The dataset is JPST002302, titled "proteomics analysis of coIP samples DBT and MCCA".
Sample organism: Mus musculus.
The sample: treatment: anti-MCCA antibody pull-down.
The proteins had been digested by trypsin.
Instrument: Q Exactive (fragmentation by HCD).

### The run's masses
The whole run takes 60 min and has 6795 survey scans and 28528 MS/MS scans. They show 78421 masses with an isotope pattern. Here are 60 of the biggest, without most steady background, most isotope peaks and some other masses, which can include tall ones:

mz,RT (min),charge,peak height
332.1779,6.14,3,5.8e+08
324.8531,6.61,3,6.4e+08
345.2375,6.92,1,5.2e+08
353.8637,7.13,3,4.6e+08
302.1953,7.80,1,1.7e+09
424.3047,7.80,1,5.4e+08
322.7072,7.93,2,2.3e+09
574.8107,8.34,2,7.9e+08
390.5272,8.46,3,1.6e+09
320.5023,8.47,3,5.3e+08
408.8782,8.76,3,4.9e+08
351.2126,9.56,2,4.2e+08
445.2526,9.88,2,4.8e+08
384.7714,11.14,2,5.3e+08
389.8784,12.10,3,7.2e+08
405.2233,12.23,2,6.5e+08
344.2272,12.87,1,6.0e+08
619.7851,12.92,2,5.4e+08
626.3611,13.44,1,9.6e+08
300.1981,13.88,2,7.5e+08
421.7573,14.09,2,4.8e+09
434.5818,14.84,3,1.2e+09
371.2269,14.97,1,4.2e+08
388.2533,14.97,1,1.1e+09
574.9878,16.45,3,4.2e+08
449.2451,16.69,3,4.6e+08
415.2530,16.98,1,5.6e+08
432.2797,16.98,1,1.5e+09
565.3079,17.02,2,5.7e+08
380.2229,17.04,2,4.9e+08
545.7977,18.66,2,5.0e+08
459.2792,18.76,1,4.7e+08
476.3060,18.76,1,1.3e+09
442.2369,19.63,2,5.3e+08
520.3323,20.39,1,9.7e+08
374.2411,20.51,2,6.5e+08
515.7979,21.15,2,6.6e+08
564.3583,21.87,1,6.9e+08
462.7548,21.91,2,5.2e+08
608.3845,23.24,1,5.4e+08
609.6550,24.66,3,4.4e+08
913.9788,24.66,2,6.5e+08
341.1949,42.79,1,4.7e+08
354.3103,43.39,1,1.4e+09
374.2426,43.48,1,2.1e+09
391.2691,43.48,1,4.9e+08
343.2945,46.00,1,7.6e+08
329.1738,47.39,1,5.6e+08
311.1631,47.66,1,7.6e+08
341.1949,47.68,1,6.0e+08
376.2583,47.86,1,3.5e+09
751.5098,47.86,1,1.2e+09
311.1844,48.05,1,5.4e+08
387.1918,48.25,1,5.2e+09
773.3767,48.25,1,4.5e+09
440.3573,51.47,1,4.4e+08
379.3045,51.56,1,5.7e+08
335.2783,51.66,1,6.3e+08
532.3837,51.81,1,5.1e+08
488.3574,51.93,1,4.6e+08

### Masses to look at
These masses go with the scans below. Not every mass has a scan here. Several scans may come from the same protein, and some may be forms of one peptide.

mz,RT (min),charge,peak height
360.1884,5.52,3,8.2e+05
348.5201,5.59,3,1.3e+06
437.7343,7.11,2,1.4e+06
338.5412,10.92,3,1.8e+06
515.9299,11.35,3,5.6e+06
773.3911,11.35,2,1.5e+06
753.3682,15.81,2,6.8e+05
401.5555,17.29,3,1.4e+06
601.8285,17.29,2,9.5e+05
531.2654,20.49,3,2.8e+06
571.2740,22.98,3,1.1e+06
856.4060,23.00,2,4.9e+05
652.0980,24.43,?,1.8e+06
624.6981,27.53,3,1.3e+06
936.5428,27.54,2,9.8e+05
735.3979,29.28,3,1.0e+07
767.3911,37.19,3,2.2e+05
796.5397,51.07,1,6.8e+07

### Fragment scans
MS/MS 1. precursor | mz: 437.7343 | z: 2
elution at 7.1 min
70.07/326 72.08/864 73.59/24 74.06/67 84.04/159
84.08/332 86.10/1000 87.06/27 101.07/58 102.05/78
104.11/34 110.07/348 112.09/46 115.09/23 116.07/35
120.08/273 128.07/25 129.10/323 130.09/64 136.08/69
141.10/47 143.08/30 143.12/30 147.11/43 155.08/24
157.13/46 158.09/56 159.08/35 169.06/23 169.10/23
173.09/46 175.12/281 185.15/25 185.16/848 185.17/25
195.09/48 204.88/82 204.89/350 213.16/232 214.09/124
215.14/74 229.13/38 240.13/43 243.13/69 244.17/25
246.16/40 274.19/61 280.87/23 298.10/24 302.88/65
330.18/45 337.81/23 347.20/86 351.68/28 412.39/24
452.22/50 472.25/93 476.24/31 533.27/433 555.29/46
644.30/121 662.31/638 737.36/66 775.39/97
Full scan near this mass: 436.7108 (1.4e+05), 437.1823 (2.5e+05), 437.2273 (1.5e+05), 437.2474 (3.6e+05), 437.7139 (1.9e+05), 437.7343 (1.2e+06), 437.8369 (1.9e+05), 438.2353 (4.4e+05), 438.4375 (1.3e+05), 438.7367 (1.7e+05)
Annotated peaks:
| m/z | ion |
|---|---|
| 72.08 | immonium V |
| 74.06 | immonium T |
| 84.04 | immonium E-H2O |
| 86.10 | immonium L/I |
| 102.05 | immonium E |
| 112.09 | immonium R-NH3 |
| 155.08 | int TA-H2O |
| 158.09 | y1-NH3 |
| 173.09 | int TA |
| 175.12 | y1 |
| 185.16 | a2 |
| 213.16 | b2 |
| 215.14 | int LE-CO |
| 229.13 | y2-NH3 |
| 243.13 | int LE |
| 246.16 | y2 |
| 330.18 | y3-NH3 |
| 347.20 | y3 |
| 476.24 | y4 |
| 533.27 | y5 |
| 644.30 | y6-H2O |
| 662.31 | y6 |
| 775.39 | y7 |
Suggested sequence: VLEGETAR (prob. 0.99)
From: Titin (Ttn, A2ASS6)

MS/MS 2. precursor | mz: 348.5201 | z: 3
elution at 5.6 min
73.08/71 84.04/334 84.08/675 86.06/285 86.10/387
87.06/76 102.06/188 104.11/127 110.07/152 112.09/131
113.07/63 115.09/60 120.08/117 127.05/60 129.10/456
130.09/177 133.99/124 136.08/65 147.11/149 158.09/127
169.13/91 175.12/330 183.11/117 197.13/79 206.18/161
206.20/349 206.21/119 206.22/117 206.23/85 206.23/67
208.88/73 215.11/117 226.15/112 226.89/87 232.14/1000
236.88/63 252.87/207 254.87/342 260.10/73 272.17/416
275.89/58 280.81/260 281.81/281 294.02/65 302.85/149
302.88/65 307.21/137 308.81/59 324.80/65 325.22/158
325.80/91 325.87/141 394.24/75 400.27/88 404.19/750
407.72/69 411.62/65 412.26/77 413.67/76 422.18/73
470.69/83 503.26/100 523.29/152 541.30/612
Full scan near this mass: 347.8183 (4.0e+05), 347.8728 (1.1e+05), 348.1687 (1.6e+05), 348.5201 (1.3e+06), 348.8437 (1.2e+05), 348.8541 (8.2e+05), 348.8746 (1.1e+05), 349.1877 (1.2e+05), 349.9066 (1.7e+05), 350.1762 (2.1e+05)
Annotated peaks:
| m/z | ion |
|---|---|
| 84.04 | immonium E-H2O |
| 84.08 | immonium K-NH3 |
| 102.06 | immonium E |
| 112.09 | immonium R-NH3 |
| 158.09 | y1-NH3 |
| 175.12 | y1 |
| 215.11 | y2-NH3 |
| 226.15 | b2 |
| 232.14 | y2 |
| 307.21 | b3-H2O |
| 325.22 | b3 |
| 394.24 | b4-H2O |
| 404.19 | y4 |
| 412.26 | b4 |
| 503.26 | y5 |
| 523.29 | b5-H2O |
| 541.30 | b5 |
Suggested sequence: KPVSEVGDGR (prob. 0.99)
From: Titin (Ttn, A2ASS6)

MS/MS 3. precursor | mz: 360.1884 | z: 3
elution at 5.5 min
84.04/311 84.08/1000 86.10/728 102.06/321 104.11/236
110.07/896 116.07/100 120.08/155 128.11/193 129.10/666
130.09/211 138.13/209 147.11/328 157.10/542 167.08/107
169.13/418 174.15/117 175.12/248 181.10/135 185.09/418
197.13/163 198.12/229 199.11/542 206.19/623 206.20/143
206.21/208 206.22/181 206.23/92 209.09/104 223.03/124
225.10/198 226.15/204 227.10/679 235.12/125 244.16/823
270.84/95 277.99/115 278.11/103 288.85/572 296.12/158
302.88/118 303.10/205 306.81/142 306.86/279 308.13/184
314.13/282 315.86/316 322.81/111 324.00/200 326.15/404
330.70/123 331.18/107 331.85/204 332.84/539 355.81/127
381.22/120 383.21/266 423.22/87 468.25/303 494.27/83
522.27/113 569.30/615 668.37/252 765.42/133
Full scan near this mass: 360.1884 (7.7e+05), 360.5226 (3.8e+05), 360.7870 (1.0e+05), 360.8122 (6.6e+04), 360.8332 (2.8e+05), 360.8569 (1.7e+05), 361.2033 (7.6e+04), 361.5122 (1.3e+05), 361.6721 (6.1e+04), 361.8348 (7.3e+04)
Annotated peaks:
| m/z | ion |
|---|---|
| 84.04 | immonium E-H2O |
| 84.08 | immonium K-NH3 |
| 102.06 | immonium E |
| 110.07 | immonium H |
| 129.10 | y1-H2O |
| 130.09 | y1-NH3 |
| 147.11 | y1 |
| 157.10 | a2 |
| 167.08 | b2-H2O |
| 185.09 | b2 |
| 226.15 | y2-H2O |
| 244.16 | y2 |
| 296.12 | b3-H2O |
| 308.13 | int TSH-H2O |
| 314.13 | b3 |
| 326.15 | int TSH |
| 331.18 | y9^3 |
| 381.22 | y3 |
| 383.21 | y7^2 |
| 423.22 | int PEPV |
| 468.25 | y4 |
| 522.27 | int PVTSH |
| 569.30 | y5 |
| 668.37 | y6 |
| 765.42 | y7 |
Suggested sequence: SPEPVTSHPK (prob. 0.99)
From: Titin (Ttn, A2ASS6)

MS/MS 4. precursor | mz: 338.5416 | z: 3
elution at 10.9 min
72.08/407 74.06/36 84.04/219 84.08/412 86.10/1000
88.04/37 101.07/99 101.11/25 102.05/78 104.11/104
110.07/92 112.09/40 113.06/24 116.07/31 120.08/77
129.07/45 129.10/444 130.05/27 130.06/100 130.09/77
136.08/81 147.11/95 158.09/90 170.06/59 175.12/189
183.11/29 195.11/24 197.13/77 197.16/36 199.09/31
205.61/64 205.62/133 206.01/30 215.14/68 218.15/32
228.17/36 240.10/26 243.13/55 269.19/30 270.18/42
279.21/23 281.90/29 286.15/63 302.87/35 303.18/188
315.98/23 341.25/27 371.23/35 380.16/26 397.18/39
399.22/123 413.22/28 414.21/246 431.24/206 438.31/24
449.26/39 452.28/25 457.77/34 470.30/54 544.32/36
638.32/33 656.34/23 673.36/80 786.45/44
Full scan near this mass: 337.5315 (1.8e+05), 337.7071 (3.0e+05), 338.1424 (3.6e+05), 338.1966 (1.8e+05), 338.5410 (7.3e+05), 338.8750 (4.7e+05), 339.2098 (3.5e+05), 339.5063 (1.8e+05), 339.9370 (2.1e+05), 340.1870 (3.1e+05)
Annotated peaks:
| m/z | ion |
|---|---|
| 72.08 | immonium V |
| 84.04 | immonium E-H2O |
| 84.08 | immonium K-NH3 |
| 86.10 | immonium L/I |
| 101.07 | immonium Q |
| 101.11 | immonium K |
| 102.05 | immonium E |
| 112.09 | immonium R-NH3 |
| 158.09 | y1-NH3 |
| 175.12 | y1 |
| 215.14 | int LE-CO |
| 228.17 | b2 |
| 243.13 | int LE |
| 286.15 | y2-NH3 |
| 303.18 | y2 |
| 341.25 | b3 |
| 371.23 | int KLE |
| 413.22 | y3-H2O |
| 414.21 | y3-NH3 |
| 431.24 | y3 |
| 449.26 | y7-NH3^2 |
| 452.28 | b4-H2O |
| 457.77 | y7^2 |
| 470.30 | b4 |
| 544.32 | y4 |
| 656.34 | y5-NH3 |
| 673.36 | y5 |
| 786.45 | y6 |
Suggested sequence: VKLEIQQR (prob. 0.99)
From: Titin (Ttn, A2ASS6)

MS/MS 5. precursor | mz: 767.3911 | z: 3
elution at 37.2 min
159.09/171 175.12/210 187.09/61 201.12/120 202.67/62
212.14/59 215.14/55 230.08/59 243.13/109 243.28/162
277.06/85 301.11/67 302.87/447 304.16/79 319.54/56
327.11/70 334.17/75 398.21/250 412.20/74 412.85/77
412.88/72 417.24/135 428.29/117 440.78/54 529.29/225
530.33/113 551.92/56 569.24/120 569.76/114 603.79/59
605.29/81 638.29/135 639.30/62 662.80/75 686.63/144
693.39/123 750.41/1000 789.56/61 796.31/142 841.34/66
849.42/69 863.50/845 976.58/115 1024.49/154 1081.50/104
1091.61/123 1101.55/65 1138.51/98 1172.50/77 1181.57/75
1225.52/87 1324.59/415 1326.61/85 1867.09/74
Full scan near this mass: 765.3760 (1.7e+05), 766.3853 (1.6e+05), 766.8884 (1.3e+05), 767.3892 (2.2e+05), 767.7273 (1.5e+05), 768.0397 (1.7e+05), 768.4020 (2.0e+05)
Annotated peaks:
| m/z | ion |
|---|---|
| 159.09 | immonium W |
| 175.12 | y1 |
| 215.14 | int LE-CO |
| 230.08 | int DGG |
| 243.13 | int LE |
| 301.11 | int DGGA |
| 304.16 | y2 |
| 334.17 | int LGY |
| 417.24 | y3 |
| 529.29 | b4 |
| 530.33 | y4 |
| 569.76 | b11^2 |
| 605.29 | b12^2 |
| 662.80 | b13^2 |
| 693.39 | y5 |
| 750.41 | y6 |
| 863.50 | y7 |
| 976.58 | y8 |
| 1024.49 | b9 |
| 1081.50 | b10 |
| 1091.61 | y9 |
| 1324.59 | b13 |
Suggested sequence: VSWRPPADDGGADILGYILER (prob. 0.99)
From: Titin (Ttn, A2ASS6)

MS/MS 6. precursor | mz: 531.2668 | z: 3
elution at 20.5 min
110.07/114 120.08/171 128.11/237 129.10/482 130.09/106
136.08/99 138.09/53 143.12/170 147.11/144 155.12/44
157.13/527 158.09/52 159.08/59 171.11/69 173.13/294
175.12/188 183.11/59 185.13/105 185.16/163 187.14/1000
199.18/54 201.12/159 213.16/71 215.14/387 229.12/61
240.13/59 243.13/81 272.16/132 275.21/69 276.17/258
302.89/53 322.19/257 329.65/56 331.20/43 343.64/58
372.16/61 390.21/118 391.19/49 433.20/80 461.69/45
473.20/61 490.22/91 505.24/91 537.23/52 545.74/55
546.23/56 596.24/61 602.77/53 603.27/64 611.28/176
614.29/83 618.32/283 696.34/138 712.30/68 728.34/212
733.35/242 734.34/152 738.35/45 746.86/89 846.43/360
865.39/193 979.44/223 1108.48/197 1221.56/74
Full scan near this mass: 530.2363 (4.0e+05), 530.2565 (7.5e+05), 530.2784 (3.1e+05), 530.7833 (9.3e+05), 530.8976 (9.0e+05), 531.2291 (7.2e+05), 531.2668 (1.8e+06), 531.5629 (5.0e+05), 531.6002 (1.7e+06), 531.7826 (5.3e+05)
Annotated peaks:
| m/z | ion |
|---|---|
| 110.07 | immonium H |
| 120.08 | immonium F |
| 136.08 | immonium Y |
| 158.09 | y1-NH3 |
| 173.13 | a2 |
| 175.12 | y1 |
| 183.11 | b2-H2O |
| 201.12 | b2 |
| 240.13 | b3-H2O |
| 272.16 | int TGL |
| 322.19 | y2 |
| 433.20 | y6^2 |
| 490.22 | y7^2 |
| 545.74 | y8-H2O^2 |
| 546.23 | y8-NH3^2 |
| 602.77 | y9-NH3^2 |
| 603.27 | y9-NH3^2 isotope |
| 611.28 | y9^2 |
| 614.29 | y4 |
| 696.34 | y11^2 |
| 728.34 | y5 |
| 738.35 | y12-NH3^2 |
| 746.86 | y12^2 |
| 865.39 | y6 |
| 979.44 | y7 |
| 1108.48 | y8 |
| 1221.56 | y9 |
Suggested sequence: VTGLLENHNYEFR (prob. 0.99)
From: Titin (Ttn, A2ASS6)

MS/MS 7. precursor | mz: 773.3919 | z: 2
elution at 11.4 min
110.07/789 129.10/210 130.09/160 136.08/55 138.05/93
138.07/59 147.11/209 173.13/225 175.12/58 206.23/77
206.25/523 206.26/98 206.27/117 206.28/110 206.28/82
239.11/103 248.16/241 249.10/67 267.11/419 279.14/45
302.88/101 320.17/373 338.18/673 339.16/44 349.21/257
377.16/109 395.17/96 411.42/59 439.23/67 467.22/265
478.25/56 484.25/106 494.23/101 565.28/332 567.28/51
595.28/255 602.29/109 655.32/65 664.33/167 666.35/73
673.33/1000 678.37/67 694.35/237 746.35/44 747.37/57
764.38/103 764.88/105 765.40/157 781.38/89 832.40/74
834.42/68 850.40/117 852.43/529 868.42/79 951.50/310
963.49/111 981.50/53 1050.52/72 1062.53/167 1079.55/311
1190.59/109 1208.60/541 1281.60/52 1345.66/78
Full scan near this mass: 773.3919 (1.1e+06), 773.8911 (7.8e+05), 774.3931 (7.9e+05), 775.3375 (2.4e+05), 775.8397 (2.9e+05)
Annotated peaks:
| m/z | ion |
|---|---|
| 110.07 | immonium H |
| 129.10 | y1-H2O |
| 130.09 | y1-NH3 |
| 147.11 | y1 |
| 173.13 | a2 |
| 239.11 | int HE-CO |
| 248.16 | y2 |
| 249.10 | int HE-H2O |
| 267.11 | int HE |
| 320.17 | b3-H2O |
| 338.18 | b3 |
| 349.21 | y3 |
| 377.16 | int HEQ-H2O |
| 395.17 | int HEQ |
| 439.23 | a4 |
| 467.22 | b4 |
| 478.25 | y4 |
| 494.23 | int HEQV |
| 565.28 | y5 |
| 567.28 | a5 |
| 595.28 | b5 |
| 664.33 | y12-H2O^2 |
| 666.35 | a6 |
| 673.33 | y12^2 |
| 678.37 | y6 |
| 694.35 | b6 |
| 764.38 | prec-H2O^2 |
| 764.88 | prec-NH3^2 |
| 765.40 | y7 |
| 781.38 | b7 |
| 834.42 | y8-H2O |
| 850.40 | b8-H2O |
| 852.43 | y8 |
| 868.42 | b8 |
| 951.50 | y9 |
| 963.49 | b9-H2O |
| 981.50 | b9 |
| 1050.52 | b10-H2O |
| 1062.53 | y10-NH3 |
| 1079.55 | y10 |
| 1190.59 | y11-H2O |
| 1208.60 | y11 |
| 1281.60 | b12-NH3 |
| 1345.66 | y12 |
Suggested sequence: SIHEQVSSISETTK (prob. 0.99)
From: Titin (Ttn, A2ASS6)

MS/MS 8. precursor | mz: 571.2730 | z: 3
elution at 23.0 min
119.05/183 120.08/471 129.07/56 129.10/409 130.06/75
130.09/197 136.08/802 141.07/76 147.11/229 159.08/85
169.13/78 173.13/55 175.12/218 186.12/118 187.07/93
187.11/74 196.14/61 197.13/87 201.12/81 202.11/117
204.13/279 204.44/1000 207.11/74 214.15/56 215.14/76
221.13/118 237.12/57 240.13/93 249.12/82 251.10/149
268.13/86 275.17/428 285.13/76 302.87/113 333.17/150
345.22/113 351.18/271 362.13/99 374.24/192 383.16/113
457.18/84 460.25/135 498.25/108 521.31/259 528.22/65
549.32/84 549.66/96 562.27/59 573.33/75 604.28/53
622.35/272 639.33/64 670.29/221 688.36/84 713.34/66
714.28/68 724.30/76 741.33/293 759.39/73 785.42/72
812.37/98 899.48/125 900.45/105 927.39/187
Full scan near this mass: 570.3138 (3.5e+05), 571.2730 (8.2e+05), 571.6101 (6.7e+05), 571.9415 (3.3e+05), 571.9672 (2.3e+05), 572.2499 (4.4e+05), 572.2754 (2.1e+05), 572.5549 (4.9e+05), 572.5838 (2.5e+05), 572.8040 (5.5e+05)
Annotated peaks:
| m/z | ion |
|---|---|
| 120.08 | immonium F |
| 129.07 | int AG |
| 129.10 | y1-H2O |
| 130.09 | y1-NH3 |
| 136.08 | immonium Y |
| 147.11 | y1 |
| 159.08 | int DA-CO |
| 186.12 | a2 |
| 187.07 | int DA |
| 187.11 | y2-NH3 |
| 204.13 | y2 |
| 221.13 | int TF-CO |
| 249.12 | int TF |
| 275.17 | y3 |
| 285.13 | int HF |
| 333.17 | b3-H2O |
| 351.18 | b3 |
| 374.24 | y4 |
| 457.18 | int HFGD |
| 498.25 | b4 |
| 521.31 | y5 |
| 622.35 | y6 |
| 670.29 | b6 |
| 713.34 | a7 |
| 724.30 | b7-NH3 |
| 741.33 | b7 |
| 785.42 | y7 |
| 812.37 | b8 |
| 900.45 | y8 |
| 927.39 | b9 |
Suggested sequence: NVHFGDAADYTFVAGK (prob. 0.99)
From: Titin (Ttn, A2ASS6)

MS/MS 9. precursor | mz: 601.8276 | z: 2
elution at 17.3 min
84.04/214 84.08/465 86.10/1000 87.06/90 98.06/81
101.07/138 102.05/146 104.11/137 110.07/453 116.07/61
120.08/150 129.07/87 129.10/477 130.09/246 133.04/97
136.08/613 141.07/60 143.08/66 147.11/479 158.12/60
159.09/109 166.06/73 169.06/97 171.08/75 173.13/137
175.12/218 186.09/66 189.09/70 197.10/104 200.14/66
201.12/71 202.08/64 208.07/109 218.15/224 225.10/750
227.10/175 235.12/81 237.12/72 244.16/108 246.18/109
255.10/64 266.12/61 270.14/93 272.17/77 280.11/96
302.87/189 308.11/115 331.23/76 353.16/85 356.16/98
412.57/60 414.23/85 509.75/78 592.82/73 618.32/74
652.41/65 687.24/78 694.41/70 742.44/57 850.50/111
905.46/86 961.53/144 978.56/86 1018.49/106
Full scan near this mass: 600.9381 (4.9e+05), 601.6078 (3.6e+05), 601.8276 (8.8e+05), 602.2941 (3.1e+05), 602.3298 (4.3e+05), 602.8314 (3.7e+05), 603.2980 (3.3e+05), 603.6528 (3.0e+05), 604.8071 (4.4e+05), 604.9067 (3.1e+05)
Annotated peaks:
| m/z | ion |
|---|---|
| 84.04 | immonium Q-NH3 |
| 84.08 | immonium K-NH3 |
| 86.10 | immonium L/I |
| 101.07 | immonium Q |
| 110.07 | immonium H |
| 129.10 | y1-H2O |
| 130.09 | y1-NH3 |
| 136.08 | immonium Y |
| 147.11 | y1 |
| 186.09 | int QG |
| 197.10 | a2 |
| 200.14 | y2-H2O |
| 201.12 | y2-NH3 |
| 218.15 | y2 |
| 225.10 | b2 |
| 266.12 | int HQ |
| 331.23 | y3 |
| 353.16 | b3 |
| 592.82 | prec-H2O^2 |
| 694.41 | y6 |
| 850.50 | y8 |
| 961.53 | y9-NH3 |
| 978.56 | y9 |
Suggested sequence: SHQGVYSLLAK (prob. 0.99)
From: Titin (Ttn, A2ASS6)

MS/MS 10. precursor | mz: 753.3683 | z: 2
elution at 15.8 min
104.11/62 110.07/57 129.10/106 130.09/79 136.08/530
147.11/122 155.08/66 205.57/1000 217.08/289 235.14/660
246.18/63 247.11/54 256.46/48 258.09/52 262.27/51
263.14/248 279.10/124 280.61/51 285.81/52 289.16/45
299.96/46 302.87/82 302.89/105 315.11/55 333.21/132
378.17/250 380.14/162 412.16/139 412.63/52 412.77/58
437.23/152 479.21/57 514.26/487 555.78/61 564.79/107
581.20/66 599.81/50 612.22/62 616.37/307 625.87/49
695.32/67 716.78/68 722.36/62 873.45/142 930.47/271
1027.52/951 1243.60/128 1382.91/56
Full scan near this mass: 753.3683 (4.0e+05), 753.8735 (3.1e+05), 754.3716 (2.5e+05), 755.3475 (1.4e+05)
Annotated peaks:
| m/z | ion |
|---|---|
| 129.10 | y1-H2O |
| 130.09 | y1-NH3 |
| 136.08 | immonium Y |
| 147.11 | y1 |
| 155.08 | int PG |
| 217.08 | int DT |
| 235.14 | a2 |
| 246.18 | y2 |
| 258.09 | int PC(+57.02) |
| 263.14 | b2 |
| 279.10 | int YD |
| 315.11 | int GPC(+57.02) |
| 333.21 | y3 |
| 378.17 | b3 |
| 380.14 | int YDT |
| 412.16 | int PGPC(+57.02) |
| 437.23 | y8^2 |
| 479.21 | b4 |
| 514.26 | y10^2 |
| 555.78 | y11-H2O^2 |
| 564.79 | y11^2 |
| 616.37 | y6 |
| 695.32 | y13-NH3^2 |
| 873.45 | y8 |
| 930.47 | y9 |
| 1027.52 | y10 |
| 1243.60 | y12 |
Suggested sequence: VYDTPGPC(+57.02)PSVSVK (prob. 0.99)
From: Titin (Ttn, A2ASS6)

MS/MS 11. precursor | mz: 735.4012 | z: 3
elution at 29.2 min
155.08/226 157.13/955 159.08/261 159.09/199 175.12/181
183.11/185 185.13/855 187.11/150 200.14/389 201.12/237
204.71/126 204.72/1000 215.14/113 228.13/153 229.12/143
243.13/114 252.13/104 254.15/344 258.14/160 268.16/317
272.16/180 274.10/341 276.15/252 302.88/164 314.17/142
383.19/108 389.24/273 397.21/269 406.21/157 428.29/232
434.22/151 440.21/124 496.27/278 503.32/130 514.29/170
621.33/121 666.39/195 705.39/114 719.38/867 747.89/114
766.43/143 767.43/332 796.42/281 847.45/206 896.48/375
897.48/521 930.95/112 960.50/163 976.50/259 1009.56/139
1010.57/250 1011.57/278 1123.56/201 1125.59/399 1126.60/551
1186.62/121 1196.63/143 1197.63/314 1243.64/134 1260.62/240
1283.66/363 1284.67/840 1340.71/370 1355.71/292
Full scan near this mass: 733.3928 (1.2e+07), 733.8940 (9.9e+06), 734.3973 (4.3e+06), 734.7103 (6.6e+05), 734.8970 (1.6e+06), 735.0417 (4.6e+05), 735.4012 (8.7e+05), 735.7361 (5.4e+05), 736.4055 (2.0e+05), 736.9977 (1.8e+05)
Annotated peaks:
| m/z | ion |
|---|---|
| 187.11 | b2 |
| 252.13 | int PGP |
| 254.15 | int VPG |
| 258.14 | y2-H2O |
| 268.16 | b3-H2O |
| 276.15 | y2 |
| 397.21 | int GPIE |
| 406.21 | int PGPPG |
| 434.22 | y4 |
| 496.27 | b5-H2O |
| 514.29 | b5 |
| 719.38 | y14^2 |
| 747.89 | y15^2 |
| 767.43 | b8 |
| 796.42 | y16^2 |
| 847.45 | y8 |
| 976.50 | y9 |
| 1186.62 | y11 |
| 1243.64 | y12 |
| 1340.71 | y13 |
Suggested sequence: VSVLDVPGPPGPIEISNVSAEK (prob. 0.99)
From: Titin (Ttn, A2ASS6)

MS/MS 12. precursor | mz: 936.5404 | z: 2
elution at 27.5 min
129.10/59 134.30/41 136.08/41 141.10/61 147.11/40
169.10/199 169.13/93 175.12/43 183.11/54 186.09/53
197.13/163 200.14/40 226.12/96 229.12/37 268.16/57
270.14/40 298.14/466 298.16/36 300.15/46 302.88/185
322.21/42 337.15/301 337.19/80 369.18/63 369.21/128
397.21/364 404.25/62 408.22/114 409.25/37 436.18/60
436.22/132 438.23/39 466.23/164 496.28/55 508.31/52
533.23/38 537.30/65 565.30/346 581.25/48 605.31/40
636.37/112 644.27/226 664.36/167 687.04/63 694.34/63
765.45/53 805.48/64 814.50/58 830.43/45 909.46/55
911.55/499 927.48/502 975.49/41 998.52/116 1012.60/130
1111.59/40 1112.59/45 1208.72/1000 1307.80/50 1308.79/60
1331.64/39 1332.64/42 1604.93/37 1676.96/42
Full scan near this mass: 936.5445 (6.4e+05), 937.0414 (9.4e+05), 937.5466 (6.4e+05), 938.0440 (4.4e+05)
Annotated peaks:
| m/z | ion |
|---|---|
| 129.10 | y1-H2O |
| 147.11 | y1 |
| 169.13 | a2 |
| 197.13 | b2 |
| 268.16 | b3 |
| 298.14 | int PAE |
| 300.15 | int AEV |
| 337.19 | int PAPA |
| 369.18 | int APAE |
| 397.21 | int PAEV |
| 404.25 | y4 |
| 409.25 | int PPTL |
| 466.23 | int PAPAE |
| 508.31 | int PPTLV |
| 537.30 | a6 |
| 565.30 | b6 |
| 636.37 | a7 |
| 664.36 | b7 |
| 814.50 | y8 |
| 911.55 | y9 |
| 1012.60 | y10 |
| 1208.72 | y12 |
| 1307.80 | y13 |
| 1308.79 | y13 isotope |
| 1604.93 | y16 |
Suggested sequence: VPAPAEVPVTPPTLVSGLK (prob. 0.99)
From: Titin (Ttn, A2ASS6)

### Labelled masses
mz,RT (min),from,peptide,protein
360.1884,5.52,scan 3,SPEPVTSHPK,Ttn
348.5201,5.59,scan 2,KPVSEVGDGR,Ttn
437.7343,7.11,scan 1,VLEGETAR,Ttn
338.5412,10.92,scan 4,VKLEIQQR,Ttn
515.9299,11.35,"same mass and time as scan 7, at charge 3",SIHEQVSSISETTK,Ttn
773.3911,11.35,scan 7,SIHEQVSSISETTK,Ttn
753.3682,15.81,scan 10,VYDTPGPC(+57.02)PSVSVK,Ttn
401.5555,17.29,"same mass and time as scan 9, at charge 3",SHQGVYSLLAK,Ttn
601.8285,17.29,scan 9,SHQGVYSLLAK,Ttn
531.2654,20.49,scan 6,VTGLLENHNYEFR,Ttn
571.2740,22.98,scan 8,NVHFGDAADYTFVAGK,Ttn
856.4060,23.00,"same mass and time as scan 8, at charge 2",NVHFGDAADYTFVAGK,Ttn
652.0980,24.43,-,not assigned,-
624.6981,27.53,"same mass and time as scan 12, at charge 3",VPAPAEVPVTPPTLVSGLK,Ttn
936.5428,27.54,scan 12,VPAPAEVPVTPPTLVSGLK,Ttn
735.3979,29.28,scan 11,VSVLDVPGPPGPIEISNVSAEK,Ttn
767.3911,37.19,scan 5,VSWRPPADDGGADILGYILER,Ttn
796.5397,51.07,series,"probably a PEG-type polymer or detergent, in a series 44.026 Da apart in neutral mass",-

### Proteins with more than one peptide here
- Scans 1, 2, 3, 4, 5, 6, 7, 8, 9, 10, 11 and 12: 12 peptides of Titin (Ttn, A2ASS6). These scans cover residues 935-953, 1858-1865, 1931-1938, 3035-3050, 18377-18387, 22256-22277, 24587-24599, 30767-30776, 31323-31336, 32036-32056, 34476-34485 and 34602-34615 of its 35213 residues.